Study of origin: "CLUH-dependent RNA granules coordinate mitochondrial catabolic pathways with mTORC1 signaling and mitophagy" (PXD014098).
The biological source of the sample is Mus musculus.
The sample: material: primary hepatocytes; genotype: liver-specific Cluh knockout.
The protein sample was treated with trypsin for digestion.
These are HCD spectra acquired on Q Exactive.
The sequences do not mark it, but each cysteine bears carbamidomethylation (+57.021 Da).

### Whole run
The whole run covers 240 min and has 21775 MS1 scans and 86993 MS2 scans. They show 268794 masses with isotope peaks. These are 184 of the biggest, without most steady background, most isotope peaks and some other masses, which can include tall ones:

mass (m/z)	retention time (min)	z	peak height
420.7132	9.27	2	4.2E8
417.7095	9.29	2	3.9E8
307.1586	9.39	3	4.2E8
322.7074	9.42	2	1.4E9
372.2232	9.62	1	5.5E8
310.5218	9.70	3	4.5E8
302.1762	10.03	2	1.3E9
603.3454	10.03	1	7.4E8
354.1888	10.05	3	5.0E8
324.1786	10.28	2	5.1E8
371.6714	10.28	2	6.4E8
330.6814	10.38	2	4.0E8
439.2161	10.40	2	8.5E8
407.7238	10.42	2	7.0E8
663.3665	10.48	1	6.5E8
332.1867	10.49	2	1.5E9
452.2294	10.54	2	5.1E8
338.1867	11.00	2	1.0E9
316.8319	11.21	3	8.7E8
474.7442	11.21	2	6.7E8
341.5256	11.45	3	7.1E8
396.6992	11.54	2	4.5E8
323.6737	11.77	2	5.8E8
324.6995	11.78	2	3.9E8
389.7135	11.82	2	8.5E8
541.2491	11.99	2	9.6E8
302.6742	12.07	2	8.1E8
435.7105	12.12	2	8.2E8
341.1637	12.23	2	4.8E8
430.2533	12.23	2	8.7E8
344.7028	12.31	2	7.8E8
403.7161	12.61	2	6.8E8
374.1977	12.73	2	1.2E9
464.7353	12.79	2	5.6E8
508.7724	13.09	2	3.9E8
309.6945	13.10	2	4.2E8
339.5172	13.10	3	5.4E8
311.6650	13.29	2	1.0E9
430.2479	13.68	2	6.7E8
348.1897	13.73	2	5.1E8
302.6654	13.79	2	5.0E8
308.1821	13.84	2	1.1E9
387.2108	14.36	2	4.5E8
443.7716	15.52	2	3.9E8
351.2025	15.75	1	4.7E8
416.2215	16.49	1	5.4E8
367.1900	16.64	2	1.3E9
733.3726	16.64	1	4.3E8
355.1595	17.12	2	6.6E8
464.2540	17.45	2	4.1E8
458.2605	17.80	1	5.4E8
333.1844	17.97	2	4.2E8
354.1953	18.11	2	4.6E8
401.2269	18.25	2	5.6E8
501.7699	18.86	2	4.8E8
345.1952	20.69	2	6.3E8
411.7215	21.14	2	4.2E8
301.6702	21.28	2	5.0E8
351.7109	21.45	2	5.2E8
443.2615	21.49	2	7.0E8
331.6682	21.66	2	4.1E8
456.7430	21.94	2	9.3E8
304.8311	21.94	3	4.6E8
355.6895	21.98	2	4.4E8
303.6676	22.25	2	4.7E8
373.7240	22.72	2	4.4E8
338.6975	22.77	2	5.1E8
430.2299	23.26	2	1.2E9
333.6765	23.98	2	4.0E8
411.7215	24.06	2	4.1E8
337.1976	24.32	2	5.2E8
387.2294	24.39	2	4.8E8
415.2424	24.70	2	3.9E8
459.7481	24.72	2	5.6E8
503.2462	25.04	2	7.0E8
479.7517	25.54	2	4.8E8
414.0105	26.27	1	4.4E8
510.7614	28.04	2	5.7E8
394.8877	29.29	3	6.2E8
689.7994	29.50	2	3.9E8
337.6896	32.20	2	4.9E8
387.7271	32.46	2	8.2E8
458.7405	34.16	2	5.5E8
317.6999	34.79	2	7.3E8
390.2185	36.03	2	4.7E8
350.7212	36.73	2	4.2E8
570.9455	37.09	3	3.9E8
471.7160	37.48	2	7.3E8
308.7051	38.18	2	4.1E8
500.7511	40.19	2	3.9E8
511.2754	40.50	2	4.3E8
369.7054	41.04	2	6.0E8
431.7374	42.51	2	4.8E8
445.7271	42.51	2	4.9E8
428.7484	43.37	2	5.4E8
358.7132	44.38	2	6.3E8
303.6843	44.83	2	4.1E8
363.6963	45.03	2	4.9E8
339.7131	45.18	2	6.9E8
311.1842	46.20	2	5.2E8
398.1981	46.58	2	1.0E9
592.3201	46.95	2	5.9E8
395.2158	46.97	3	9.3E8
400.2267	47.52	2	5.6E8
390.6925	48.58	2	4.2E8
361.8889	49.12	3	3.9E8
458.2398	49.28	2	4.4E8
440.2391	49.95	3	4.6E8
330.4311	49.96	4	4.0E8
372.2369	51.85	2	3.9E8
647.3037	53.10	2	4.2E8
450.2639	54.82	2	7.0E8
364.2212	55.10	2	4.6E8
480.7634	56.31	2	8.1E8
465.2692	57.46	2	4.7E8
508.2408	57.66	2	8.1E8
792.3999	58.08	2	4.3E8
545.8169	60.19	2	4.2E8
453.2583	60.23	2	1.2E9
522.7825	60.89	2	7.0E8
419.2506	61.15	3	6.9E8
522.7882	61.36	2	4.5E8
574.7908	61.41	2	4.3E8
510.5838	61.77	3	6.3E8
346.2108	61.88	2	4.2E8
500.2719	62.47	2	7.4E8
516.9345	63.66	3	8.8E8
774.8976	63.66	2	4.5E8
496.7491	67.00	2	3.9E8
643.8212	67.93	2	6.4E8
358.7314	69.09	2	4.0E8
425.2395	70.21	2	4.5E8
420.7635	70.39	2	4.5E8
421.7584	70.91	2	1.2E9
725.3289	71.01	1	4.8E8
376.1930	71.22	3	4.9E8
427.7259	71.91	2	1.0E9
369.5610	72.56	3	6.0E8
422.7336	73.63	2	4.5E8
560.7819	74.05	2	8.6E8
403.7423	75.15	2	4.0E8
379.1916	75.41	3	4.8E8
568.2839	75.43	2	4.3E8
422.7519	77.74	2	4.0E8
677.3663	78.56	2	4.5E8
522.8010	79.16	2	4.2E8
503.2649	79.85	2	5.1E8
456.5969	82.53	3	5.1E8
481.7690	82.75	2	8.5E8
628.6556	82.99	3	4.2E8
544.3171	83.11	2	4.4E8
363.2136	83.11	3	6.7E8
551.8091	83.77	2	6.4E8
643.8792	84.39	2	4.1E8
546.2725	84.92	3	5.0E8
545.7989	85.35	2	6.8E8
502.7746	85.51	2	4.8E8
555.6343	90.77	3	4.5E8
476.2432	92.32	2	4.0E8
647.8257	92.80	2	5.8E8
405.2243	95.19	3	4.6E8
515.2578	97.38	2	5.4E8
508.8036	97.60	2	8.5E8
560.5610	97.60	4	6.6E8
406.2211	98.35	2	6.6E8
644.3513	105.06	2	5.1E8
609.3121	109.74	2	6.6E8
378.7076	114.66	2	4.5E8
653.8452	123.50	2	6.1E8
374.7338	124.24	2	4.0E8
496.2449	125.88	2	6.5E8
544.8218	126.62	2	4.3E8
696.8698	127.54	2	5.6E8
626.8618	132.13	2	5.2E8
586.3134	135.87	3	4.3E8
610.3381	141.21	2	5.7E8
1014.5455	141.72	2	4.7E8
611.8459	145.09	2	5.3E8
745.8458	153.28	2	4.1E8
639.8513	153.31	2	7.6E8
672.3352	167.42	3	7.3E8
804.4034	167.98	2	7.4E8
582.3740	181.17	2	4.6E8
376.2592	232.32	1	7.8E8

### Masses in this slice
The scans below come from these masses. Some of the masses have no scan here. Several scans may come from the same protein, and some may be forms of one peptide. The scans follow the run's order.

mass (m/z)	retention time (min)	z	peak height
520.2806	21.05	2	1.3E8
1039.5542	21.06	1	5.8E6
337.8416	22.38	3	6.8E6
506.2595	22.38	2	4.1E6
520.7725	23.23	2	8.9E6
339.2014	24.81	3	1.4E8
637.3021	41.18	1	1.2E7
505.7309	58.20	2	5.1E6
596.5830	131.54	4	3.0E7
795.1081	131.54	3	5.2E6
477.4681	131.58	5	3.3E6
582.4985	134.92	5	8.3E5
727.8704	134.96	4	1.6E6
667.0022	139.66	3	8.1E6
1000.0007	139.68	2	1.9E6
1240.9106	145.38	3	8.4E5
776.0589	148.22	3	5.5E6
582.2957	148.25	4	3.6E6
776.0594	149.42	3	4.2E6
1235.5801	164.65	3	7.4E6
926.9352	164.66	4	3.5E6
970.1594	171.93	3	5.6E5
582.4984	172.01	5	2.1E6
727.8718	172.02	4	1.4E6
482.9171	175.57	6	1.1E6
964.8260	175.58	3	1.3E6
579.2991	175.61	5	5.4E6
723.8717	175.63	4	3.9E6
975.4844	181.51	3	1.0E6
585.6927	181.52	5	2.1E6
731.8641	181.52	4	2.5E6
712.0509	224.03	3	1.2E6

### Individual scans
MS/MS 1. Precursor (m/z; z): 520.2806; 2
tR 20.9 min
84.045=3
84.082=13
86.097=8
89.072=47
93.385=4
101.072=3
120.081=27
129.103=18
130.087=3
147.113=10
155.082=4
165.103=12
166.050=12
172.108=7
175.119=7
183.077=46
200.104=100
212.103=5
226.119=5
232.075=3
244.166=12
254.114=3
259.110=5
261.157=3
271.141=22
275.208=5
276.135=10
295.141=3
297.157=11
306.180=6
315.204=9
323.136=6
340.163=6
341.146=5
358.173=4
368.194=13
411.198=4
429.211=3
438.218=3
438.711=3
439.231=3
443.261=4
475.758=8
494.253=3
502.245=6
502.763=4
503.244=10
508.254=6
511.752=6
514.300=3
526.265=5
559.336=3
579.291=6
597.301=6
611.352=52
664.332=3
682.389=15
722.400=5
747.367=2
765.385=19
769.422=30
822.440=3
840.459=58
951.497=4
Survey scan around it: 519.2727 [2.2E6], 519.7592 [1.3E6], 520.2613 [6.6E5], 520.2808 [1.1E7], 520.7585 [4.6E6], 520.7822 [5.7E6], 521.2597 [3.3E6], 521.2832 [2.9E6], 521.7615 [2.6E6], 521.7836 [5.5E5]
Peptide call: AQASAPAQAPK
Certainty: firm, 99%
Source protein: Large ribosomal subunit protein eL29 (Rpl29, P47915)
Assigned peaks: 147.11 y1 | 244.17 y2 | 315.20 y3 | 443.26 y4 | 514.30 y5 | 611.35 y6 | 306.18 y6^2+ | 682.39 y7 | 769.42 y8 | 840.46 y9 | 200.10 b2 | 271.14 b3 | 358.17 b4 | 429.21 b5 | 526.27 b6 | 597.30 b7 | 129.10 y1-H2O | 130.09 y1-NH3 | 951.50 y10-NH3 | 475.76 y10-H2O^2+ | 183.08 b2-NH3 | 254.11 b3-NH3 | 340.16 b4-H2O | 341.15 b4-NH3 | 411.20 b5-H2O | 508.25 b6-H2O | 579.29 b7-H2O | 172.11 a2 | 297.16 internal-PAQ | 368.19 internal-APAQ | 84.05 imm. Q-NH3 | 84.08 imm. K-NH3 | 101.07 imm. Q

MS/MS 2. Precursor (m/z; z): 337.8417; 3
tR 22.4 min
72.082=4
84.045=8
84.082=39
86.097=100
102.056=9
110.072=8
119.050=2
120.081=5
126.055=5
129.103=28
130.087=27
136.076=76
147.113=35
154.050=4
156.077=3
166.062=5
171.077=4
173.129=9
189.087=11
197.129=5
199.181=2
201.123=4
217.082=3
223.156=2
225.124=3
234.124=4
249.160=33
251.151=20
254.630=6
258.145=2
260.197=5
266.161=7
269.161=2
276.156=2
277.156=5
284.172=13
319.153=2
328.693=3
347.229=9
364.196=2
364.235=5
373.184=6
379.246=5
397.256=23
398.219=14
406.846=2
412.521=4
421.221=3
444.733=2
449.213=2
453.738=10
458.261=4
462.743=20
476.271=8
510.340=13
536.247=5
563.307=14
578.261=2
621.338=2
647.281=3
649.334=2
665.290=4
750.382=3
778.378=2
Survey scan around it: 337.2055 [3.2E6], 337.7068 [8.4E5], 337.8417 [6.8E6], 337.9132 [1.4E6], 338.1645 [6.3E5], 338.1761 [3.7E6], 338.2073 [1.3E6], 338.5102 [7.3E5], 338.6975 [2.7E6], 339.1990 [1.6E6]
Peptide call: SQ(deam)RYESLK
Certainty: firm, 99%
Source protein: Large ribosomal subunit protein eL29 (Rpl29, P47915)
Assigned peaks: 147.11 y1 | 260.20 y2 | 347.23 y3 | 476.27 y4 | 398.22 y6^2+ | 462.74 y7^2+ | 217.08 b2 | 373.18 b3 | 536.25 b4 | 665.29 b5 | 129.10 y1-H2O | 130.09 y1-NH3 | 458.26 y4-H2O | 453.74 y7-H2O^2+ | 647.28 b5-H2O | 189.09 a2 | 173.13 internal-SL-CO | 201.12 internal-SL | 449.21 internal-Q(deam)RY | 578.26 internal-Q(deam)RYE | 84.05 imm. E-H2O | 84.08 imm. K-NH3 | 86.10 imm. L/I | 102.06 imm. E | 136.08 imm. Y

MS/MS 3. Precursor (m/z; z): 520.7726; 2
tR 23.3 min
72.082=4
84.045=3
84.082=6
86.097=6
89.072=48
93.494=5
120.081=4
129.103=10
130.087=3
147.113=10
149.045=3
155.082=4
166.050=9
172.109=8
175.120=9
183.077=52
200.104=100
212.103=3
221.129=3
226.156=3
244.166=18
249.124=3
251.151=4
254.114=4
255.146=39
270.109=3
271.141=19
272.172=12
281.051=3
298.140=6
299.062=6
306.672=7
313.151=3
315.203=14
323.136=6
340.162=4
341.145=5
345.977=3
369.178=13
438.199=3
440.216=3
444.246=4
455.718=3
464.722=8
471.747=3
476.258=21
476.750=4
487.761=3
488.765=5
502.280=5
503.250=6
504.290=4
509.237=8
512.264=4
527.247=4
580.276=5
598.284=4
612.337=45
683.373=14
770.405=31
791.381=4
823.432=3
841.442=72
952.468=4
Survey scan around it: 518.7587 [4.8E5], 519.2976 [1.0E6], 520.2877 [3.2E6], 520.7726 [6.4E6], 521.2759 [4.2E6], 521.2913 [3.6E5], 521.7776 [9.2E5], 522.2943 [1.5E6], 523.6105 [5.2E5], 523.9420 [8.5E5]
Relative to scan 1, this peptide measures about 0.98 Da heavier. Recurring here: that scan's b2, b3, y1, y2 and y3. Moved by the same mass, divided by the ion's charge: scan 1's y4 to 444.25, y6 to 612.34, y6^2+ to 306.67, y7 to 683.37, y8 to 770.41.
Peptide call: AQASAPAQ(deam)APK
Certainty: firm, 98%
Source protein: Large ribosomal subunit protein eL29 (Rpl29, P47915)
Assigned peaks: 147.11 y1 | 244.17 y2 | 315.20 y3 | 444.25 y4 | 612.34 y6 | 306.67 y6^2+ | 683.37 y7 | 770.41 y8 | 841.44 y9 | 200.10 b2 | 271.14 b3 | 129.10 y1-H2O | 130.09 y1-NH3 | 226.16 y2-H2O | 823.43 y9-H2O | 952.47 y10-NH3 | 183.08 b2-NH3 | 254.11 b3-NH3 | 340.16 b4-H2O | 341.15 b4-NH3 | 509.24 b6-NH3 | 580.28 b7-NH3 | 172.11 a2 | 512.26 parent-NH3^2+ | 298.14 internal-PAQ(deam) | 369.18 internal-APAQ(deam) | 84.05 imm. Q-NH3 | 84.08 imm. K-NH3

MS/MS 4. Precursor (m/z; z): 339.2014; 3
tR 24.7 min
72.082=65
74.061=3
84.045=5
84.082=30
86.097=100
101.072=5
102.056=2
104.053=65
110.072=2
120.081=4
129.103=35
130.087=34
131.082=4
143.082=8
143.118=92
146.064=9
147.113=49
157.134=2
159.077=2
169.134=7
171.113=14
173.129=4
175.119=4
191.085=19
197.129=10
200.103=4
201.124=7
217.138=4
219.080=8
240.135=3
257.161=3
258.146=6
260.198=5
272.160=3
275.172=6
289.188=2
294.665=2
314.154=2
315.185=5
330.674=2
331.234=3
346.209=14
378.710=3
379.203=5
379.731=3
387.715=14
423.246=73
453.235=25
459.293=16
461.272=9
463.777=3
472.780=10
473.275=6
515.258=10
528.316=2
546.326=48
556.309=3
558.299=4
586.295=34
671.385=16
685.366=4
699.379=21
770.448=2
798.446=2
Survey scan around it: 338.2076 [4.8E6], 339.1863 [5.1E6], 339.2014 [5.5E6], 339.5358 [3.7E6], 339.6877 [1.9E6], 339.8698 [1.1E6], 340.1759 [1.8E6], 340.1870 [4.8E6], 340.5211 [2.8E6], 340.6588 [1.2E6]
Peptide call: AVSARAEAIK
Certainty: firm, 99%
Source protein: Large ribosomal subunit protein eL29 (Rpl29, P47915)
Assigned peaks: 147.11 y1 | 74.06 y1^2+ | 260.20 y2 | 331.23 y3 | 379.73 y7^2+ | 423.25 y8^2+ | 472.78 y9^2+ | 171.11 b2 | 258.15 b3 | 685.37 b7 | 129.10 y1-H2O | 130.09 y1-NH3 | 463.78 y9-H2O^2+ | 240.14 b3-H2O | 143.12 a2 | 131.08 internal-SA-CO | 159.08 internal-SA | 72.08 imm. V | 84.05 imm. E-H2O | 84.08 imm. K-NH3 | 86.10 imm. L/I | 102.06 imm. E

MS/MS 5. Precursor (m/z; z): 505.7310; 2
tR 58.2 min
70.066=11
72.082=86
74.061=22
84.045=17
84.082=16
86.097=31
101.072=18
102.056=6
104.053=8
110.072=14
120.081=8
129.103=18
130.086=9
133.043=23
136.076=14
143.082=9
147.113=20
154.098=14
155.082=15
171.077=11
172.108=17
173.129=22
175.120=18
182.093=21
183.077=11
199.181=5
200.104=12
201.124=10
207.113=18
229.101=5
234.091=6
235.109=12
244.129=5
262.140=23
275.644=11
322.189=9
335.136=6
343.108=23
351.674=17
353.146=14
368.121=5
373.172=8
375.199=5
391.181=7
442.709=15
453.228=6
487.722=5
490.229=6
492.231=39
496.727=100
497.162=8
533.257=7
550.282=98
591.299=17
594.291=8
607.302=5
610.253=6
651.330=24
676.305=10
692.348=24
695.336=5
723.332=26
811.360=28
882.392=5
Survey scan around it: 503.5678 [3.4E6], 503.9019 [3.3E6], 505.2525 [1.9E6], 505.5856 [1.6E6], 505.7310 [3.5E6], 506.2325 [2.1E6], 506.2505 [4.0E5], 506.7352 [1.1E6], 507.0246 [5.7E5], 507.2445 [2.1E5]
Peptide call: QACTPMFR
Certainty: firm, 99%
Source protein: Serine hydroxymethyltransferase, mitochondrial (Shmt2, Q9CZN7)
Assigned peaks: 175.12 y1 | 322.19 y2 | 453.23 y3 | 550.28 y4 | 275.64 y4^2+ | 651.33 y5 | 811.36 y6 | 882.39 y7 | 200.10 b2 | 533.26 y4-NH3 | 182.09 b2-H2O | 183.08 b2-NH3 | 343.11 b3-NH3 | 101.07 a1 | 172.11 a2 | 496.73 parent-H2O^2+ | 70.07 imm. P | 74.06 imm. T | 84.05 imm. Q-NH3 | 104.05 imm. M | 120.08 imm. F | 133.04 imm. C(cam)

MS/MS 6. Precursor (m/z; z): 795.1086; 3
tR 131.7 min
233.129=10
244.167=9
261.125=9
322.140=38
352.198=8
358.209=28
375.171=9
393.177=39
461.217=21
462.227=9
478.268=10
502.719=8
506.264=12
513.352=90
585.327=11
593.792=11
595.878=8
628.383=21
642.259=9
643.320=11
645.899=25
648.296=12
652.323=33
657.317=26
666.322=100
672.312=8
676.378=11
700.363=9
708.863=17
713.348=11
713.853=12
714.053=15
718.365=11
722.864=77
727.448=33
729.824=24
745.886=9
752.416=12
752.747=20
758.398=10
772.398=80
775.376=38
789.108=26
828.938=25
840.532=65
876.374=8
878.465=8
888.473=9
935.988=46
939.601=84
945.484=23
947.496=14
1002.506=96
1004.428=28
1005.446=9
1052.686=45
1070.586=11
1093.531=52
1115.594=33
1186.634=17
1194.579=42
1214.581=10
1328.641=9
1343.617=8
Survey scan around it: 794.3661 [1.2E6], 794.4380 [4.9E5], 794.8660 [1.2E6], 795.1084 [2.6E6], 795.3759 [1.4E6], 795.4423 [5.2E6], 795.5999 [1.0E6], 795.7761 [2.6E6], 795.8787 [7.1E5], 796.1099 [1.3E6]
Peptide call: RGYSLVSGGTDTHLVLVDLRPK
Certainty: good, 90%
Source protein: Serine hydroxymethyltransferase, mitochondrial (Shmt2, Q9CZN7)
Assigned peaks: 244.17 y2 | 513.35 y4 | 628.38 y5 | 727.45 y6 | 840.53 y7 | 939.60 y8 | 1052.69 y9 | 645.90 y11^2+ | 676.38 b6 | 1093.53 b11 | 1194.58 b12 | 666.32 b13^2+ | 722.86 b14^2+ | 772.40 b15^2+ | 828.94 b16^2+ | 935.99 b18^2+ | 1070.59 b20^2+ | 657.32 b13-H2O^2+ | 713.85 b14-H2O^2+ | 789.11 parent-H2O^3+ | 352.20 internal-THL

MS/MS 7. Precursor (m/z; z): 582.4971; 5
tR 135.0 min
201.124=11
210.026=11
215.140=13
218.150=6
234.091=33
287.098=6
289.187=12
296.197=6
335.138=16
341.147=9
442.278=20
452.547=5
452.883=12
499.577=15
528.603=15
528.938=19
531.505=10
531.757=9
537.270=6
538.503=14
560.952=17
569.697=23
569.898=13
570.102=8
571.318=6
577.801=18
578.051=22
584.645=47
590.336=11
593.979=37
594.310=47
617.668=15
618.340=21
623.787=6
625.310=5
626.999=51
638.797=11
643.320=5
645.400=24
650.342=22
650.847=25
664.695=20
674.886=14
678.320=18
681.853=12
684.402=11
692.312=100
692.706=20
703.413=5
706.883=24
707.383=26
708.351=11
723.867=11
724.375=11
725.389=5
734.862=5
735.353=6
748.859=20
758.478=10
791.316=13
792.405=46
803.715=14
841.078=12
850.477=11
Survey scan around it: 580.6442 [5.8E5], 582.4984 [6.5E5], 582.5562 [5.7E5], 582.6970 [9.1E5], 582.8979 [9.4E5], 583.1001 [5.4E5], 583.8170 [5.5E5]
Peptide call: MREVCDEVRAHLLADM(ox)AHISGLVAAK
Certainty: good, 90%
Source protein: Serine hydroxymethyltransferase, mitochondrial (Shmt2, Q9CZN7)
Assigned peaks: 218.15 y2 | 289.19 y3 | 645.40 y7 | 758.48 y8 | 650.34 y13^2+ | 706.88 y14^2+ | 791.32 b6 | 623.79 b10^2+ | 692.31 b11^2+ | 748.86 b12^2+ | 499.58 b12^3+ | 537.27 b13^3+ | 560.95 b14^3+ | 841.08 b22^3+ | 201.12 y2-NH3 | 618.34 y13-CH4SO^2+ | 674.89 y14-CH4SO^2+ | 569.70 parent-CH4SO^5+ | 569.90 parent-CH4SO^5+ M+1 | 570.10 parent-CH4SO^5+ M+2 | 650.85 y13^2+ M+1 | 707.38 y14^2+ M+1

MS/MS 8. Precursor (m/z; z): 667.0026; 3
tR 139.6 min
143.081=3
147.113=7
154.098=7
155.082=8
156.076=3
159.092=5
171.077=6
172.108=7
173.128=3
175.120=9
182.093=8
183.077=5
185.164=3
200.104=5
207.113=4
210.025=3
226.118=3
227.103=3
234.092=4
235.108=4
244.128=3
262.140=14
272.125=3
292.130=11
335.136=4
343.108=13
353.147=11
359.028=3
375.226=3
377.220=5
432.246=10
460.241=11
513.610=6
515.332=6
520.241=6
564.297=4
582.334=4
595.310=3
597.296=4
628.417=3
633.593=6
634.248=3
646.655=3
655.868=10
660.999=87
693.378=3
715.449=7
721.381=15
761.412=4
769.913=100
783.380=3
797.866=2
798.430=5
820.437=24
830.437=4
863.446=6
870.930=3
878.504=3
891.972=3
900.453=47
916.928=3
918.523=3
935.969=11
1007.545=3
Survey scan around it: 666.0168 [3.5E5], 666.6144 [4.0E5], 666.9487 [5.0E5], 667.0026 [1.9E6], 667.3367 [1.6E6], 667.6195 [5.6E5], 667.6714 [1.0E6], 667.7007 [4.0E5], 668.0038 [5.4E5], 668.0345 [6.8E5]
Compared with scan 5, this peptide measures about 988.54 Da heavier. The peaks in common include scan 5's b2 and y1. Shifted by that mass, divided by the ion's charge: scan 5's y4^2+ to 769.91 (y12^2+ here).
Peptide call: QACTPMFREYSLQVLR
Certainty: firm, 99%
Source protein: Serine hydroxymethyltransferase, mitochondrial (Shmt2, Q9CZN7)
Assigned peaks: 175.12 y1 | 515.33 y4 | 628.42 y5 | 715.45 y6 | 878.50 y7 | 1007.55 y8 | 582.33 y9^2+ | 655.87 y10^2+ | 721.38 y11^2+ | 769.91 y12^2+ | 820.44 y13^2+ | 900.45 y14^2+ | 935.97 y15^2+ | 200.10 b2 | 182.09 b2-H2O | 183.08 b2-NH3 | 343.11 b3-NH3 | 797.87 b13-H2O^2+ | 172.11 a2 | 661.00 parent-H2O^3+

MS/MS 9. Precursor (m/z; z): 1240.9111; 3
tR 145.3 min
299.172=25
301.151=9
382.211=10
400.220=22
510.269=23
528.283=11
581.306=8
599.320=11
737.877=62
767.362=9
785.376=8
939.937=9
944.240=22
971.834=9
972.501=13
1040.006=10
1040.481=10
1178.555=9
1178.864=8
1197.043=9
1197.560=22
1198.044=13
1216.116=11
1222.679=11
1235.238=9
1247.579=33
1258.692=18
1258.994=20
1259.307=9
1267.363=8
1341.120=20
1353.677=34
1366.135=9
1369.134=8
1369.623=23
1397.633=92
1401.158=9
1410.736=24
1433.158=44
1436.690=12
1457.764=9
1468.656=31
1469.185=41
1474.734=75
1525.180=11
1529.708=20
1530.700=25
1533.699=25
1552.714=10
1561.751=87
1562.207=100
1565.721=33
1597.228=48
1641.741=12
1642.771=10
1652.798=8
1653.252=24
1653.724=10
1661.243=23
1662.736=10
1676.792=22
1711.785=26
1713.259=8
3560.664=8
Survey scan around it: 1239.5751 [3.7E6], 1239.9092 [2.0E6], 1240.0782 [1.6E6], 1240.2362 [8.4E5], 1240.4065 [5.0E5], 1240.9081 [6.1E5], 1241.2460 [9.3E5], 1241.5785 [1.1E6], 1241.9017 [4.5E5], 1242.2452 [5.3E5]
Peptide call: VAQTQAGEAAGGWTGQESLSDSDPEM(ox)WELLQREK
Certainty: good, 90%
Source protein: Serine hydroxymethyltransferase, mitochondrial (Shmt2, Q9CZN7)
Assigned peaks: 1474.73 y11 | 737.88 y11^2+ | 1676.79 y13 | 939.94 y15^2+ | 1040.01 y17^2+ | 1197.04 y20^2+ | 1247.58 y21^2+ | 1369.13 y23^2+ | 1397.63 y24^2+ | 1433.16 y25^2+ | 1468.66 y26^2+ | 1597.23 y29^2+ | 1661.24 y30^2+ | 1711.79 y31^2+ | 299.17 b3 | 400.22 b4 | 528.28 b5 | 599.32 b6 | 785.38 b8 | 1642.77 b17 | 1410.74 y11-CH4SO | 1401.16 y25-CH4SO^2+ | 1552.71 y28-H2O^2+ | 382.21 b4-H2O | 510.27 b5-H2O | 581.31 b6-H2O | 767.36 b8-H2O | 1235.24 parent-NH3^3+ | 301.15 internal-AQT

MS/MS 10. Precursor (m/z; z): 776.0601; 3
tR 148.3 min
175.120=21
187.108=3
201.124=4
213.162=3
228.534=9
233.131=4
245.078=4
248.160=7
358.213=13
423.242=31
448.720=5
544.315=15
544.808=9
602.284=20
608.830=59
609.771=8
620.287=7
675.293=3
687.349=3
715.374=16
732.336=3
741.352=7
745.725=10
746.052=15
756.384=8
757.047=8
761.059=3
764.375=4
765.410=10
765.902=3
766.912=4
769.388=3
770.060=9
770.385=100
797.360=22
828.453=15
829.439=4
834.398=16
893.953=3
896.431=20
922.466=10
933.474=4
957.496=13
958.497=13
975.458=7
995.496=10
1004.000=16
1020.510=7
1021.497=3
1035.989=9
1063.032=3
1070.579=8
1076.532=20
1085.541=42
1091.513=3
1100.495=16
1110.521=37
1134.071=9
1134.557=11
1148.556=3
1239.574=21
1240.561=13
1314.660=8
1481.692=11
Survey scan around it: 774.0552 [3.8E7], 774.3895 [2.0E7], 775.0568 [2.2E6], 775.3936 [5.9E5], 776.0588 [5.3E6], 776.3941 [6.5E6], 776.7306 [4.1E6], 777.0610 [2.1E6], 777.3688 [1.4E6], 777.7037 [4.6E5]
Peptide call: RYYGGAEVVDEIELLCQRR
Certainty: firm, 99%
Source protein: Serine hydroxymethyltransferase, mitochondrial (Shmt2, Q9CZN7)
Assigned peaks: 175.12 y1 | 423.24 y6^2+ | 544.32 y8^2+ | 608.83 y9^2+ | 765.41 y12^2+ | 893.95 y15^2+ | 922.47 y16^2+ | 1004.00 y17^2+ | 1085.54 y18^2+ | 797.36 b7 | 896.43 b8 | 448.72 b8^2+ | 995.50 b9 | 1110.52 b10 | 1239.57 b11 | 620.29 b11^2+ | 1481.69 b13 | 741.35 b13^2+ | 1076.53 b18^2+ | 602.28 y4-NH3 | 715.37 y5-NH3 | 828.45 y6-NH3 | 957.50 y7-NH3 | 1070.58 y8-NH3 | 1314.66 y10-NH3 | 732.34 b13-H2O^2+ | 770.06 parent-H2O^3+ | 770.39 parent-NH3^3+ | 245.08 internal-DE | 958.50 y7-NH3 M+1

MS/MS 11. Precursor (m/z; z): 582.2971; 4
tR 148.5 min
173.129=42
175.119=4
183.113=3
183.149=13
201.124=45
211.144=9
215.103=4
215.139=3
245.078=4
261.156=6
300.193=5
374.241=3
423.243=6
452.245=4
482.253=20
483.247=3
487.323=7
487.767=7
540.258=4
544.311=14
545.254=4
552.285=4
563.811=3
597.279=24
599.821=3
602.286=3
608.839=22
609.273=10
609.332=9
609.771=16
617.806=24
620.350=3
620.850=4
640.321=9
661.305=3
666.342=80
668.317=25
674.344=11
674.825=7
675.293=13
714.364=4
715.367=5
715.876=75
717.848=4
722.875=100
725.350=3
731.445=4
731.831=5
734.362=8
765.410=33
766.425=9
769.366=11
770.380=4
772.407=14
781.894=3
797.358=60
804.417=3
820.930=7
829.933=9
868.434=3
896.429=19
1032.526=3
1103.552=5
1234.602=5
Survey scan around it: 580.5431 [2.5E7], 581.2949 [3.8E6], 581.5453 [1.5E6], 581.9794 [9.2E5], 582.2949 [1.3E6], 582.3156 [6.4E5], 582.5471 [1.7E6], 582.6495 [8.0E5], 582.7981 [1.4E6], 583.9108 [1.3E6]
The same neutral mass as scan 10, in a different charge state and at about the same time. The peaks in common include that scan's b7, b8, y1, y6^2+, y8^2+ and y12^2+.
Peptide call: RYYGGAEVVDEIELLCQRR
Certainty: firm, 99%
Source protein: Serine hydroxymethyltransferase, mitochondrial (Shmt2, Q9CZN7)
Assigned peaks: 175.12 y1 | 423.24 y6^2+ | 487.77 y7^2+ | 544.31 y8^2+ | 666.34 y10^2+ | 715.88 y11^2+ | 765.41 y12^2+ | 829.93 y13^2+ | 540.26 b4 | 597.28 b5 | 668.32 b6 | 797.36 b7 | 896.43 b8 | 602.29 y4-NH3 | 715.37 y5-NH3 | 599.82 y9-H2O^2+ | 820.93 y13-H2O^2+ | 640.32 a6 | 769.37 a7 | 868.43 a8 | 215.10 internal-VD | 245.08 internal-DE

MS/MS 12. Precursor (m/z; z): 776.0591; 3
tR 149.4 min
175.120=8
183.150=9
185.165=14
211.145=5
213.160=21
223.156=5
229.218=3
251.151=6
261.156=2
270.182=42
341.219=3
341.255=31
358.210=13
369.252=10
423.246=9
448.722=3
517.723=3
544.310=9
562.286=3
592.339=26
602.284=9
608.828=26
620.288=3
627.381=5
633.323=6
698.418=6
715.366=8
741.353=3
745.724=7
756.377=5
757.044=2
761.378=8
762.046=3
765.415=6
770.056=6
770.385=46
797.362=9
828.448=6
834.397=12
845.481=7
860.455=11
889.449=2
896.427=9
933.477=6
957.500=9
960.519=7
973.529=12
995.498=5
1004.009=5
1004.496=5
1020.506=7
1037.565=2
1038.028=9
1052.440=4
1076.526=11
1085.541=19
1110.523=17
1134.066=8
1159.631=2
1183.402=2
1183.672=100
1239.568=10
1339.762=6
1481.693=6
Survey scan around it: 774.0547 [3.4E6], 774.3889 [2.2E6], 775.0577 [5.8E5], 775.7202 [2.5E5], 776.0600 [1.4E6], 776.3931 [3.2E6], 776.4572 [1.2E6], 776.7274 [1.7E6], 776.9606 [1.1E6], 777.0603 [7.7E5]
Same precursor as scan 10. The peaks in common include scan 10's b18^2+, y1, y6^2+, y8^2+, y9^2+, y12^2+, y17^2+ and y18^2+.
Peptide call: RYYGGAEVVDEIELLCQRR
Certainty: firm, 99%
Source protein: Serine hydroxymethyltransferase, mitochondrial (Shmt2, Q9CZN7)
Assigned peaks: 175.12 y1 | 845.48 y6 | 423.25 y6^2+ | 544.31 y8^2+ | 608.83 y9^2+ | 765.42 y12^2+ | 1004.01 y17^2+ | 1085.54 y18^2+ | 797.36 b7 | 896.43 b8 | 448.72 b8^2+ | 995.50 b9 | 1110.52 b10 | 1239.57 b11 | 620.29 b11^2+ | 1481.69 b13 | 741.35 b13^2+ | 1076.53 b18^2+ | 602.28 y4-NH3 | 715.37 y5-NH3 | 828.45 y6-NH3 | 957.50 y7-NH3 | 770.06 parent-H2O^3+ | 770.39 parent-NH3^3+
Likely also present: VLGVPIIVQASQAEK, 2+, precursor 776.46. Ions: 213.16 b2 | 270.18 b3 | 369.25 b4 | 562.29 y5 | 633.32 y6 | 761.38 y7 | 860.46 y8 | 973.53 y9 | 1183.67 y11 | 1339.76 y13

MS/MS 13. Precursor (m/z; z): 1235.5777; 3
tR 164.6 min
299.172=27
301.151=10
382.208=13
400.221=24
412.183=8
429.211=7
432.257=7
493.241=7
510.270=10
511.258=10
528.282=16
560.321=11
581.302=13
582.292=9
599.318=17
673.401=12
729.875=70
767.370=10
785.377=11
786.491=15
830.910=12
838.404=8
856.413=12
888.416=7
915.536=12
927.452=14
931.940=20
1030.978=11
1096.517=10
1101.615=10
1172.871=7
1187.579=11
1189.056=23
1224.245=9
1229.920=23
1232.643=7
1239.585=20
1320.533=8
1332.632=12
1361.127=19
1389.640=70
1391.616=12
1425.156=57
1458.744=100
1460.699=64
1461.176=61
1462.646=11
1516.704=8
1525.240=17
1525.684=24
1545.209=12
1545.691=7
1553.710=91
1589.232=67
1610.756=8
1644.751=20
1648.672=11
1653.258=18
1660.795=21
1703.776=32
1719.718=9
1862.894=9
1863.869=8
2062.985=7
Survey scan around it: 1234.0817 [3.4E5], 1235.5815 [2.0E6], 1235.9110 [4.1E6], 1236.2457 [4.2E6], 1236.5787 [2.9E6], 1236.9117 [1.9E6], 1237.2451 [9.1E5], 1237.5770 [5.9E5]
Relative to scan 9, this peptide measures about 16.00 Da lighter. Recurring here: scan 9's b3, b4, b5, b6 and b8. Moved by the same mass, divided by the ion's charge: that scan's y11 to 1458.74, y11^2+ to 729.88, y13 to 1660.80, y15^2+ to 931.94, y20^2+ to 1189.06.
Peptide call: VAQTQAGEAAGGWTGQESLSDSDPEMWELLQREK
Certainty: firm, 99%
Source protein: Serine hydroxymethyltransferase, mitochondrial (Shmt2, Q9CZN7)
Assigned peaks: 432.26 y3 | 560.32 y4 | 673.40 y5 | 786.49 y6 | 915.54 y7 | 1101.62 y8 | 1232.64 y9 | 1458.74 y11 | 729.88 y11^2+ | 1660.80 y13 | 830.91 y13^2+ | 888.42 y14^2+ | 1862.89 y15 | 931.94 y15^2+ | 2062.99 y17 | 1096.52 y18^2+ | 1189.06 y20^2+ | 1239.59 y21^2+ | 1332.63 y22^2+ | 1361.13 y23^2+ | 1389.64 y24^2+ | 1425.16 y25^2+ | 1460.70 y26^2+ | 1553.71 y28^2+ | 1589.23 y29^2+ | 1653.26 y30^2+ | 1703.78 y31^2+ | 299.17 b3 | 400.22 b4 | 528.28 b5 | 599.32 b6 | 785.38 b8 | 856.41 b9 | 927.45 b10 | 1516.70 y27-NH3^2+ | 1545.21 y28-NH3^2+ | 1644.75 y30-NH3^2+ | 382.21 b4-H2O | 510.27 b5-H2O | 511.26 b5-NH3 | 581.30 b6-H2O | 582.29 b6-NH3 | 767.37 b8-H2O | 838.40 b9-H2O | 1229.92 parent-NH3^3+ | 301.15 internal-AQT | 429.21 internal-AQTQ

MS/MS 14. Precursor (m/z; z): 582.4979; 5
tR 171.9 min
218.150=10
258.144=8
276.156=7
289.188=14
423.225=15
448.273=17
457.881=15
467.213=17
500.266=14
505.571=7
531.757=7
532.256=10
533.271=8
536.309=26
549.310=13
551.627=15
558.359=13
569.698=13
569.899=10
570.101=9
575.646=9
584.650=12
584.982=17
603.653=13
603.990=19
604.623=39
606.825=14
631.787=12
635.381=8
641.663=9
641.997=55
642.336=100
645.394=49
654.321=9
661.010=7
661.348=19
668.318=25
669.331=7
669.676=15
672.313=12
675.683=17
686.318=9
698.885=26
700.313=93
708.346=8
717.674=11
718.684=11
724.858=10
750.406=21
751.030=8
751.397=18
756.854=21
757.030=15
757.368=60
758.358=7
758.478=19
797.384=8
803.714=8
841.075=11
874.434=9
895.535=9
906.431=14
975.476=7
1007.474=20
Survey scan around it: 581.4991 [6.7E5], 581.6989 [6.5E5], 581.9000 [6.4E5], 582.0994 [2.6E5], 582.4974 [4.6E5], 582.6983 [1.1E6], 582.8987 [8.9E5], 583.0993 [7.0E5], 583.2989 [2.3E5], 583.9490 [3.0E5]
The same precursor as scan 7, but 37 min later. A modification may sit on another residue here, which would move the fragments between the two sites. Shared peaks include that scan's b22^3+, y2, y3, y7 and y8.
Peptide call: M(ox)REVCDEVRAHLLADMAHISGLVAAK
Certainty: firm, 99%
Source protein: Serine hydroxymethyltransferase, mitochondrial (Shmt2, Q9CZN7)
Assigned peaks: 218.15 y2 | 289.19 y3 | 558.36 y6 | 645.39 y7 | 758.48 y8 | 895.54 y9 | 448.27 y9^2+ | 549.31 y11^2+ | 606.83 y12^2+ | 642.34 y13^2+ | 698.89 y14^2+ | 532.26 b4 | 631.79 b10^2+ | 700.31 b11^2+ | 467.21 b11^3+ | 756.85 b12^2+ | 906.43 b15^2+ | 604.62 b15^3+ | 1007.47 b17^2+ | 717.67 b18^3+ | 841.08 b22^3+ | 569.70 parent-CH4SO^5+ | 258.14 internal-ISG | 569.90 parent-CH4SO^5+ M+1 | 570.10 parent-CH4SO^5+ M+2

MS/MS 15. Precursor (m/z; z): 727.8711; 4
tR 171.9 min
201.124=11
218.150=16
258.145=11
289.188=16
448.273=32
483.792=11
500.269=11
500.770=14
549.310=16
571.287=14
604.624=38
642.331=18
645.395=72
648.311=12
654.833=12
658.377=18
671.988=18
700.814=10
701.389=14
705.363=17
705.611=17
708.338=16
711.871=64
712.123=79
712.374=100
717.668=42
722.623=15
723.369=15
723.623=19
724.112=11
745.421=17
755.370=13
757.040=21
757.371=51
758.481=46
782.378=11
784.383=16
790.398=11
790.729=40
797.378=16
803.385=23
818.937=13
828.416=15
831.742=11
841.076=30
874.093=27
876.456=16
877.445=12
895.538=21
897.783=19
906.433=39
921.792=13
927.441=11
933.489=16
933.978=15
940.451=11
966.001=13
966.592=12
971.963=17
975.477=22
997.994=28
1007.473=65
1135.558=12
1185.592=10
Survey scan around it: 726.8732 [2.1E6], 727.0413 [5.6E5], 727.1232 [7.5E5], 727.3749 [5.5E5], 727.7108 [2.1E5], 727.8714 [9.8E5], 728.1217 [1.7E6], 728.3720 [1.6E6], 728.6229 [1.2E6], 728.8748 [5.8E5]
The same neutral mass as scan 14, in a different charge state and at about the same time. Shared peaks include scan 14's b22^3+, y2, y3, y7, y8, y9, y9^2+ and y11^2+.
Peptide call: M(ox)REVCDEVRAHLLADMAHISGLVAAK
Certainty: firm, 99%
Source protein: Serine hydroxymethyltransferase, mitochondrial (Shmt2, Q9CZN7)
Assigned peaks: 218.15 y2 | 289.19 y3 | 645.40 y7 | 758.48 y8 | 895.54 y9 | 448.27 y9^2+ | 966.59 y10 | 483.79 y10^2+ | 549.31 y11^2+ | 658.38 y19^3+ | 701.39 y20^3+ | 906.43 b15^2+ | 604.62 b15^3+ | 971.96 b16^2+ | 648.31 b16^3+ | 1007.47 b17^2+ | 671.99 b17^3+ | 717.67 b18^3+ | 755.37 b19^3+ | 784.38 b20^3+ | 803.39 b21^3+ | 841.08 b22^3+ | 874.09 b23^3+ | 897.78 b24^3+ | 201.12 y2-NH3 | 711.87 parent-CH4SO^4+ | 723.37 parent-H2O^4+ | 723.62 parent-NH3^4+ | 258.15 internal-ISG | 712.12 parent-CH4SO^4+ M+1 | 712.37 parent-CH4SO^4+ M+2

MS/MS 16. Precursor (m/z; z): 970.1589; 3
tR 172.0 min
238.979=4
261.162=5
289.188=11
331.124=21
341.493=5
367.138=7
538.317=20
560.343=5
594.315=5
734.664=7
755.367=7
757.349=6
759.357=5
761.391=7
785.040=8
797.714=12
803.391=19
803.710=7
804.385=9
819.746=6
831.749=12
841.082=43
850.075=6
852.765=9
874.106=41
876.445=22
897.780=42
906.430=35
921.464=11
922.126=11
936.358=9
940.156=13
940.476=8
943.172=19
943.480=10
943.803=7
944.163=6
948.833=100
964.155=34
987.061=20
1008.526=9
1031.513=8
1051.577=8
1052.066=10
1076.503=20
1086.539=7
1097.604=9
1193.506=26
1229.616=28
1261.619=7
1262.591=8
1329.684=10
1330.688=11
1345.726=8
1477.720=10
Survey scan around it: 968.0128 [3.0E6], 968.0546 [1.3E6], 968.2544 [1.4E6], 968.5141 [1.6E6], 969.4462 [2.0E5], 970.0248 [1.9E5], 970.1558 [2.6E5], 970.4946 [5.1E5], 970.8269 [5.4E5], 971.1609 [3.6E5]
Peptide call: M(ox)REVCDEVRAHLLADMAHISGLVAAK
Certainty: tentative, 60%
Source protein: Serine hydroxymethyltransferase, mitochondrial (Shmt2, Q9CZN7), if the peptide is right
Assigned peaks: 289.19 y3 | 1097.60 y11 | 987.06 y19^2+ | 1051.58 y20^2+ | 936.36 b7 | 906.43 b15^2+ | 804.39 b13-H2O^2+ | 948.83 parent-CH4SO^3+ | 964.16 parent-H2O^3+

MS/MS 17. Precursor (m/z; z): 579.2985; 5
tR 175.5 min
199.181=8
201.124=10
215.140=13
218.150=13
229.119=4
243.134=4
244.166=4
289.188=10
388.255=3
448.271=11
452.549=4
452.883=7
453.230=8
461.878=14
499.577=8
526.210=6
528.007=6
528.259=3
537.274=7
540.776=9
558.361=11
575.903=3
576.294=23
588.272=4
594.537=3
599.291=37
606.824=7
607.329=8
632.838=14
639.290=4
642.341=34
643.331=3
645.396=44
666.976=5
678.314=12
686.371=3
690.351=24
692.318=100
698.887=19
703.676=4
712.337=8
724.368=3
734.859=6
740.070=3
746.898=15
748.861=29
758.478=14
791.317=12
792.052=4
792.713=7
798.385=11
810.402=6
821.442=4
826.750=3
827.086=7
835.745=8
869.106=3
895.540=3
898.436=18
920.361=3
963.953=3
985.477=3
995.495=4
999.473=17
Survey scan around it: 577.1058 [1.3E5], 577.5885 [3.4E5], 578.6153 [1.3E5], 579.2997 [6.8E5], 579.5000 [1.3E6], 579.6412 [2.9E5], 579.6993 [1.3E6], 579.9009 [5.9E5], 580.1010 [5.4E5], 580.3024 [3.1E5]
Compared with scan 7, the neutral mass is about 15.99 Da lighter. The peaks in common include that scan's b11^2+, b12^2+, b12^3+, b13^3+, y2, y3, y7 and y8. Shifted by that mass, divided by the ion's charge: that scan's b22^3+ to 835.75, y13^2+ to 642.34, y14^2+ to 698.89.
Peptide call: MREVCDEVRAHLLADMAHISGLVAAK
Certainty: firm, 99%
Source protein: Serine hydroxymethyltransferase, mitochondrial (Shmt2, Q9CZN7)
Assigned peaks: 218.15 y2 | 289.19 y3 | 388.26 y4 | 558.36 y6 | 645.40 y7 | 758.48 y8 | 895.54 y9 | 448.27 y9^2+ | 606.82 y12^2+ | 642.34 y13^2+ | 698.89 y14^2+ | 869.11 y24^3+ | 791.32 b6 | 920.36 b7 | 588.27 b9^2+ | 692.32 b11^2+ | 461.88 b11^3+ | 748.86 b12^2+ | 499.58 b12^3+ | 537.27 b13^3+ | 898.44 b15^2+ | 599.29 b15^3+ | 963.95 b16^2+ | 999.47 b17^2+ | 712.34 b18^3+ | 835.75 b22^3+ | 201.12 y2-NH3 | 229.12 internal-EV | 453.23 internal-MAHI | 607.33 y12^2+ M+1

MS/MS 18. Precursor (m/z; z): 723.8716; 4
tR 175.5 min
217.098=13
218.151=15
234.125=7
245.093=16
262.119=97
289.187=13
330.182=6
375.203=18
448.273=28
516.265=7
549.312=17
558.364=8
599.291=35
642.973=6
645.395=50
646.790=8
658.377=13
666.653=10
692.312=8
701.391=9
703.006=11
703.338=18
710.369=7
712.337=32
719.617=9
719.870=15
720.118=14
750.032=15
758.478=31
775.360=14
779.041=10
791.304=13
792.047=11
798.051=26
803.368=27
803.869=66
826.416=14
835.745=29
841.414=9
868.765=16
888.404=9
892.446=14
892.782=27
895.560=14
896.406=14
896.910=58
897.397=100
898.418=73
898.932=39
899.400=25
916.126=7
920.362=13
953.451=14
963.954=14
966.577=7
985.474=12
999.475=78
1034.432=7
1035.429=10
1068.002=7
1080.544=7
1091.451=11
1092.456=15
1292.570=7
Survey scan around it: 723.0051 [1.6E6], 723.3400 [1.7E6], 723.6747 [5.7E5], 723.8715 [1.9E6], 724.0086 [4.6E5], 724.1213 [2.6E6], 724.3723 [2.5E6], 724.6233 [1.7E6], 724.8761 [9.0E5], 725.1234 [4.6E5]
Same neutral mass as scan 17, in a different charge state and at about the same time. Recurring here: that scan's b18^3+, b22^3+, y2, y3, y6, y7, y8 and y9^2+.
Peptide call: MREVCDEVRAHLLADMAHISGLVAAK
Certainty: firm, 99%
Source protein: Serine hydroxymethyltransferase, mitochondrial (Shmt2, Q9CZN7)
Assigned peaks: 218.15 y2 | 289.19 y3 | 558.36 y6 | 645.40 y7 | 758.48 y8 | 448.27 y9^2+ | 966.58 y10 | 549.31 y11^2+ | 658.38 y19^3+ | 701.39 y20^3+ | 516.27 b4 | 920.36 b7 | 692.31 b11^2+ | 599.29 b15^3+ | 963.95 b16^2+ | 642.97 b16^3+ | 999.48 b17^2+ | 666.65 b17^3+ | 1068.00 b18^2+ | 712.34 b18^3+ | 750.03 b19^3+ | 779.04 b20^3+ | 798.05 b21^3+ | 835.75 b22^3+ | 868.77 b23^3+ | 892.45 b24^3+ | 916.13 b25^3+ | 719.62 parent-NH3^4+ | 719.87 parent-NH3^4+ M+1 | 720.12 parent-NH3^4+ M+2 | 892.78 b24^3+ M+1

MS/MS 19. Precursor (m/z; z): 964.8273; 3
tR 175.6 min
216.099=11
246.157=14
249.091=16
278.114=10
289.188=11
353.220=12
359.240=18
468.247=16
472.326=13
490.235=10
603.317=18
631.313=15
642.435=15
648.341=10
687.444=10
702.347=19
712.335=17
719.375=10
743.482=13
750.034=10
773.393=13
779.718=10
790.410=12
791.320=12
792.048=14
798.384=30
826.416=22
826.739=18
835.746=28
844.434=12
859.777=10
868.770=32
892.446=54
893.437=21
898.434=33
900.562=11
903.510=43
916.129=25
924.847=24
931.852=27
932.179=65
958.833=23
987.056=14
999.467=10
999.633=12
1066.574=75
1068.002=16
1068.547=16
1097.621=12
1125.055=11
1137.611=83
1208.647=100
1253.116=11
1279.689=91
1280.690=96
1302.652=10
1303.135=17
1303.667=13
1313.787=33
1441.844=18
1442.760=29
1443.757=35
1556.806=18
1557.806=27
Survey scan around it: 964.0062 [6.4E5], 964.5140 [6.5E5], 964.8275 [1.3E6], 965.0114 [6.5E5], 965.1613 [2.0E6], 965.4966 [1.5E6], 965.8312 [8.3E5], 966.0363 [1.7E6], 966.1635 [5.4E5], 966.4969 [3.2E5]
Same neutral mass as scan 18, in a different charge state and at about the same time. The peaks in common include scan 18's b17^2+, b18^2+ and y3.
Peptide call: MREVCDEVRAHLLADMAHISGLVAAK
Certainty: good, 90%
Source protein: Serine hydroxymethyltransferase, mitochondrial (Shmt2, Q9CZN7)
Assigned peaks: 289.19 y3 | 1097.62 y11 | 987.06 y19^2+ | 791.32 b6 | 898.43 b15^2+ | 999.47 b17^2+ | 1068.00 b18^2+ | 1253.12 b22^2+ | 1302.65 b23^2+ | 958.83 parent-H2O^3+
Likely also present: VGLTNYAAAYCTGLLLAR, 2+, precursor 964.01. Ions: 246.16 y2 | 359.24 y3 | 472.33 y4 | 642.44 y6 | 648.34 b6 | 719.38 b7 | 743.48 y7 | 790.41 b8 | 903.51 y8 | 1066.57 y9 | 1137.61 y10 | 1208.65 y11 | 1279.69 y12 | 1442.76 y13

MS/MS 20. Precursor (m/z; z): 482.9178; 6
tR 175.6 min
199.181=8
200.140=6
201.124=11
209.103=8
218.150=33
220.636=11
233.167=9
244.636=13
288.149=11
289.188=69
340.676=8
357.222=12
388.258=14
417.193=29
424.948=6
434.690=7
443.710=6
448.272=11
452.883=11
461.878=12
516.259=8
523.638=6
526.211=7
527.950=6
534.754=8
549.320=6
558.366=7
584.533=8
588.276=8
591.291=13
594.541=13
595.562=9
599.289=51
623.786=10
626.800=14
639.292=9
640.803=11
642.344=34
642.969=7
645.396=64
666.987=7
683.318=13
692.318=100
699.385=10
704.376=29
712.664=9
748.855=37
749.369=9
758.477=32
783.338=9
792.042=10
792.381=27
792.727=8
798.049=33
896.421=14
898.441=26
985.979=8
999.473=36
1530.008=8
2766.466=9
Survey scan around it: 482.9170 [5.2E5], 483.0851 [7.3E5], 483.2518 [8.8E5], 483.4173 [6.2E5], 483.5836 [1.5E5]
The same neutral mass as scan 19, at another charge and at about the same time. Shared peaks include that scan's b15^2+, b17^2+ and y3.
Peptide call: MREVCDEVRAHLLADMAHISGLVAAK
Certainty: firm, 99%
Source protein: Serine hydroxymethyltransferase, mitochondrial (Shmt2, Q9CZN7)
Assigned peaks: 218.15 y2 | 289.19 y3 | 388.26 y4 | 558.37 y6 | 645.40 y7 | 758.48 y8 | 448.27 y9^2+ | 549.32 y11^2+ | 642.34 y13^2+ | 288.15 b2 | 417.19 b3 | 209.10 b3^2+ | 516.26 b4 | 588.28 b9^2+ | 623.79 b10^2+ | 692.32 b11^2+ | 461.88 b11^3+ | 748.86 b12^2+ | 898.44 b15^2+ | 599.29 b15^3+ | 642.97 b16^3+ | 999.47 b17^2+ | 798.05 b21^3+ | 200.14 y2-H2O | 201.12 y2-NH3 | 683.32 b11-H2O^2+

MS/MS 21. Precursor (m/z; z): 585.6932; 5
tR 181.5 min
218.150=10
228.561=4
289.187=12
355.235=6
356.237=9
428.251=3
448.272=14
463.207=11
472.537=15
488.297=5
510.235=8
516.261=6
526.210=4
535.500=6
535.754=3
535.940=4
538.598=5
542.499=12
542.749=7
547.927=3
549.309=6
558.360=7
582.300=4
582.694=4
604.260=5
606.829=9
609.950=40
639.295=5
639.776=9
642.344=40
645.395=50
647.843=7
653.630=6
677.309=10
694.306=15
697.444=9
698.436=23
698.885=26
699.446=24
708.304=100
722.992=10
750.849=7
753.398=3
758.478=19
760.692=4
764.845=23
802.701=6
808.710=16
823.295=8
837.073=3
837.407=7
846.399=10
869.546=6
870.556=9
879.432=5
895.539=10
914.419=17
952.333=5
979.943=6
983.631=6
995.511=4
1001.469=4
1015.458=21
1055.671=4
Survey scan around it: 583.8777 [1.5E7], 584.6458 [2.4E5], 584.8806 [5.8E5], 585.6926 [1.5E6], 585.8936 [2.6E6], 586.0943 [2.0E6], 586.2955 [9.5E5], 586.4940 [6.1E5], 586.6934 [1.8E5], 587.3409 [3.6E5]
Relative to scan 15, the neutral mass is about 15.97 Da heavier. The peaks in common include scan 15's y2, y3, y7, y8, y9, y9^2+ and y11^2+. Moved by the same mass, divided by the ion's charge: that scan's b15^2+ to 914.42, b15^3+ to 609.95, b16^2+ to 979.94, b16^3+ to 653.63, b17^2+ to 1015.46.
Peptide call: M(ox)REVCDEVRAH(ox)LLADMAHISGLVAAK
Certainty: good, 90%
Source protein: Serine hydroxymethyltransferase, mitochondrial (Shmt2, Q9CZN7)
Assigned peaks: 218.15 y2 | 289.19 y3 | 558.36 y6 | 645.40 y7 | 758.48 y8 | 895.54 y9 | 448.27 y9^2+ | 549.31 y11^2+ | 606.83 y12^2+ | 642.34 y13^2+ | 698.89 y14^2+ | 708.30 b11^2+ | 472.54 b11^3+ | 764.85 b12^2+ | 510.24 b12^3+ | 547.93 b13^3+ | 914.42 b15^2+ | 609.95 b15^3+ | 979.94 b16^2+ | 653.63 b16^3+ | 1015.46 b17^2+ | 677.31 b17^3+ | 722.99 b18^3+ | 760.69 b19^3+ | 808.71 b21^3+ | 846.40 b22^3+ | 879.43 b23^3+ | 582.30 parent-NH3^5+ | 355.24 internal-LVAA

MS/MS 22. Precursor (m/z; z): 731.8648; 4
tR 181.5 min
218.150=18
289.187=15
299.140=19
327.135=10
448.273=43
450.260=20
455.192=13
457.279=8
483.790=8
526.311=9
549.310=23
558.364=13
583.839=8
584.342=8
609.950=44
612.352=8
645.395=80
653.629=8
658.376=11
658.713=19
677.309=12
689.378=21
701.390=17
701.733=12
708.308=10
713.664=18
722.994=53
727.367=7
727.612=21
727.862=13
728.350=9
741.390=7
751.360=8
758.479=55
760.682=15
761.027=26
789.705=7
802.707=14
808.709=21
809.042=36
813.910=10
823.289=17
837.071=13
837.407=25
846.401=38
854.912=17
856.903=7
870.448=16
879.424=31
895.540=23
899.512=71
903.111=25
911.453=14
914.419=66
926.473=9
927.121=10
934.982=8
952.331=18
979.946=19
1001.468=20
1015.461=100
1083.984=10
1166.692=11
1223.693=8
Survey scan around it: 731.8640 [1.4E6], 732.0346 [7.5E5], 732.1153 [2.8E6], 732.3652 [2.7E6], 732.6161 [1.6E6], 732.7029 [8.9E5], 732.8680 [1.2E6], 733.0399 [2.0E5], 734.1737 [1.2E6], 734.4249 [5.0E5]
Same neutral mass as scan 21, at another charge and at about the same time. Recurring here: that scan's y2, y3, y6, y7, y8, y9, y9^2+ and y11^2+.
Peptide call: M(ox)REVCDEVRAH(ox)LLADMAHISGLVAAK
Certainty: fair, 75%
Alternatives: M(ox)REVCDEVRAHLLADM(ox)AHISGLVAAK, speculative, 15%
Source protein: Serine hydroxymethyltransferase, mitochondrial (Shmt2, Q9CZN7)
Assigned peaks for the leading candidate: 218.15 y2 | 289.19 y3 | 558.36 y6 | 645.40 y7 | 758.48 y8 | 895.54 y9 | 448.27 y9^2+ | 483.79 y10^2+ | 549.31 y11^2+ | 926.47 y25^3+ | 708.31 b11^2+ | 856.90 b14^2+ | 914.42 b15^2+ | 609.95 b15^3+ | 979.95 b16^2+ | 653.63 b16^3+ | 1015.46 b17^2+ | 677.31 b17^3+ | 1083.98 b18^2+ | 722.99 b18^3+ | 760.68 b19^3+ | 789.71 b20^3+ | 808.71 b21^3+ | 846.40 b22^3+ | 879.42 b23^3+ | 903.11 b24^3+ | 727.37 parent-H2O^4+ | 727.61 parent-NH3^4+ | 727.86 parent-NH3^4+ M+1 | 809.04 b21^3+ M+1
Likely also present: YYQLGCWGPGLPLYTLHR, 3+, precursor 732.03. Ions: 327.14 b2 | 455.19 b3 | 526.31 y4 | 899.51 y7 | 1223.69 y11

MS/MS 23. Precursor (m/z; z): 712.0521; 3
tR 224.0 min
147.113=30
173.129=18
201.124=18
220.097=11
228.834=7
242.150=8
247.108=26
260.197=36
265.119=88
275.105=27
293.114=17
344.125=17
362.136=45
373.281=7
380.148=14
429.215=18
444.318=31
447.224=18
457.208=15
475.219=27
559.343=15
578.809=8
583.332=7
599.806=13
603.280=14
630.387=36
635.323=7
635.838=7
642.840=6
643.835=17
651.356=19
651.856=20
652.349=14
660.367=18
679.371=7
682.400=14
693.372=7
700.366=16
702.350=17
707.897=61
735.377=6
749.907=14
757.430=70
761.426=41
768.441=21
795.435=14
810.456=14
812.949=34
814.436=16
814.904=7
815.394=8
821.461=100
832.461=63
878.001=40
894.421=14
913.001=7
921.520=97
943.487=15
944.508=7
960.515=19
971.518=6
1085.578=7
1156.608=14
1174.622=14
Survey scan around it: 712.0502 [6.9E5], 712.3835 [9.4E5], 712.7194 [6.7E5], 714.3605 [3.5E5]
Peptide call: EYSLQVLRNAQAMADALLK
Certainty: firm, 99%
Source protein: Serine hydroxymethyltransferase, mitochondrial (Shmt2, Q9CZN7)
Assigned peaks: 147.11 y1 | 260.20 y2 | 373.28 y3 | 444.32 y4 | 559.34 y5 | 630.39 y6 | 761.43 y7 | 832.46 y8 | 960.52 y9 | 651.36 y12^2+ | 707.90 y13^2+ | 757.43 y14^2+ | 821.46 y15^2+ | 878.00 y16^2+ | 921.52 y17^2+ | 293.11 b2 | 380.15 b3 | 1174.62 b10 | 943.49 y9-NH3 | 812.95 y15-NH3^2+ | 913.00 y17-NH3^2+ | 275.11 b2-H2O | 362.14 b3-H2O | 475.22 b4-H2O | 603.28 b5-H2O | 702.35 b6-H2O | 1085.58 b9-H2O | 1156.61 b10-H2O | 578.81 b10-H2O^2+ | 642.84 b11-H2O^2+ | 265.12 a2 | 173.13 internal-SL-CO | 201.12 internal-SL | 242.15 internal-LQ | 651.86 y12^2+ M+1

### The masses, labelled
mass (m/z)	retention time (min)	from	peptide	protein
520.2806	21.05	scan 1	AQASAPAQAPK	Rpl29
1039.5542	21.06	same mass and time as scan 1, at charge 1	AQASAPAQAPK	Rpl29
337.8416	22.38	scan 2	SQ(deam)RYESLK	Rpl29
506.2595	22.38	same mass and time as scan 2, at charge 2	SQ(deam)RYESLK	Rpl29
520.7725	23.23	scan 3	AQASAPAQ(deam)APK	Rpl29
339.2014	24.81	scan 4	AVSARAEAIK	Rpl29
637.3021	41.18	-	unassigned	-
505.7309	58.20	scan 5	QACTPMFR	Shmt2
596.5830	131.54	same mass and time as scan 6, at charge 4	RGYSLVSGGTDTHLVLVDLRPK	Shmt2
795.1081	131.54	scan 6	RGYSLVSGGTDTHLVLVDLRPK	Shmt2
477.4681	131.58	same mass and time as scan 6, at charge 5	RGYSLVSGGTDTHLVLVDLRPK	Shmt2
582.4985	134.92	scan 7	MREVCDEVRAHLLADM(ox)AHISGLVAAK	Shmt2
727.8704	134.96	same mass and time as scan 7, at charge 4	MREVCDEVRAHLLADM(ox)AHISGLVAAK	Shmt2
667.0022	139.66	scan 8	QACTPMFREYSLQVLR	Shmt2
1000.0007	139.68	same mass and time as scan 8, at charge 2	QACTPMFREYSLQVLR	Shmt2
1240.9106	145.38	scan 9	VAQTQAGEAAGGWTGQESLSDSDPEM(ox)WELLQREK	Shmt2
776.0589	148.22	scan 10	RYYGGAEVVDEIELLCQRR	Shmt2
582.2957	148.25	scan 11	RYYGGAEVVDEIELLCQRR	Shmt2
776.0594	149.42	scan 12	RYYGGAEVVDEIELLCQRR	Shmt2
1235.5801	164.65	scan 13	VAQTQAGEAAGGWTGQESLSDSDPEMWELLQREK	Shmt2
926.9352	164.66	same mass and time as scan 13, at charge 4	VAQTQAGEAAGGWTGQESLSDSDPEMWELLQREK	Shmt2
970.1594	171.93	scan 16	M(ox)REVCDEVRAHLLADMAHISGLVAAK (uncertain)	Shmt2, if the peptide is right
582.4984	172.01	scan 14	M(ox)REVCDEVRAHLLADMAHISGLVAAK	Shmt2
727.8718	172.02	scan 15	M(ox)REVCDEVRAHLLADMAHISGLVAAK	Shmt2
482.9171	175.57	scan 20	MREVCDEVRAHLLADMAHISGLVAAK	Shmt2
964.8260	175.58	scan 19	MREVCDEVRAHLLADMAHISGLVAAK	Shmt2
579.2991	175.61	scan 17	MREVCDEVRAHLLADMAHISGLVAAK	Shmt2
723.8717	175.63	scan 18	MREVCDEVRAHLLADMAHISGLVAAK	Shmt2
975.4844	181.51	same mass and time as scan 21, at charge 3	M(ox)REVCDEVRAH(ox)LLADMAHISGLVAAK	Shmt2
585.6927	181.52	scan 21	M(ox)REVCDEVRAH(ox)LLADMAHISGLVAAK	Shmt2
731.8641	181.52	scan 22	M(ox)REVCDEVRAH(ox)LLADMAHISGLVAAK (site uncertain)	Shmt2
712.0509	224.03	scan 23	EYSLQVLRNAQAMADALLK	Shmt2

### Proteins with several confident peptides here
- Scans 1, 2, 3 and 4: 3 peptides of Large ribosomal subunit protein eL29 (Rpl29, P47915). These scans cover residues 26-33, 64-73 and 135-145 of its 160 residues.
- Scans 5, 6, 7, 8, 9, 10, 11, 12, 13, 14, 15, 17, 18, 19, 20, 21, 22 and 23: 7 peptides of Serine hydroxymethyltransferase, mitochondrial (Shmt2, Q9CZN7). These scans cover residues 31-64, 104-122, 237-262 and 341-389 of its 504 residues. Scan 16 may belong here too.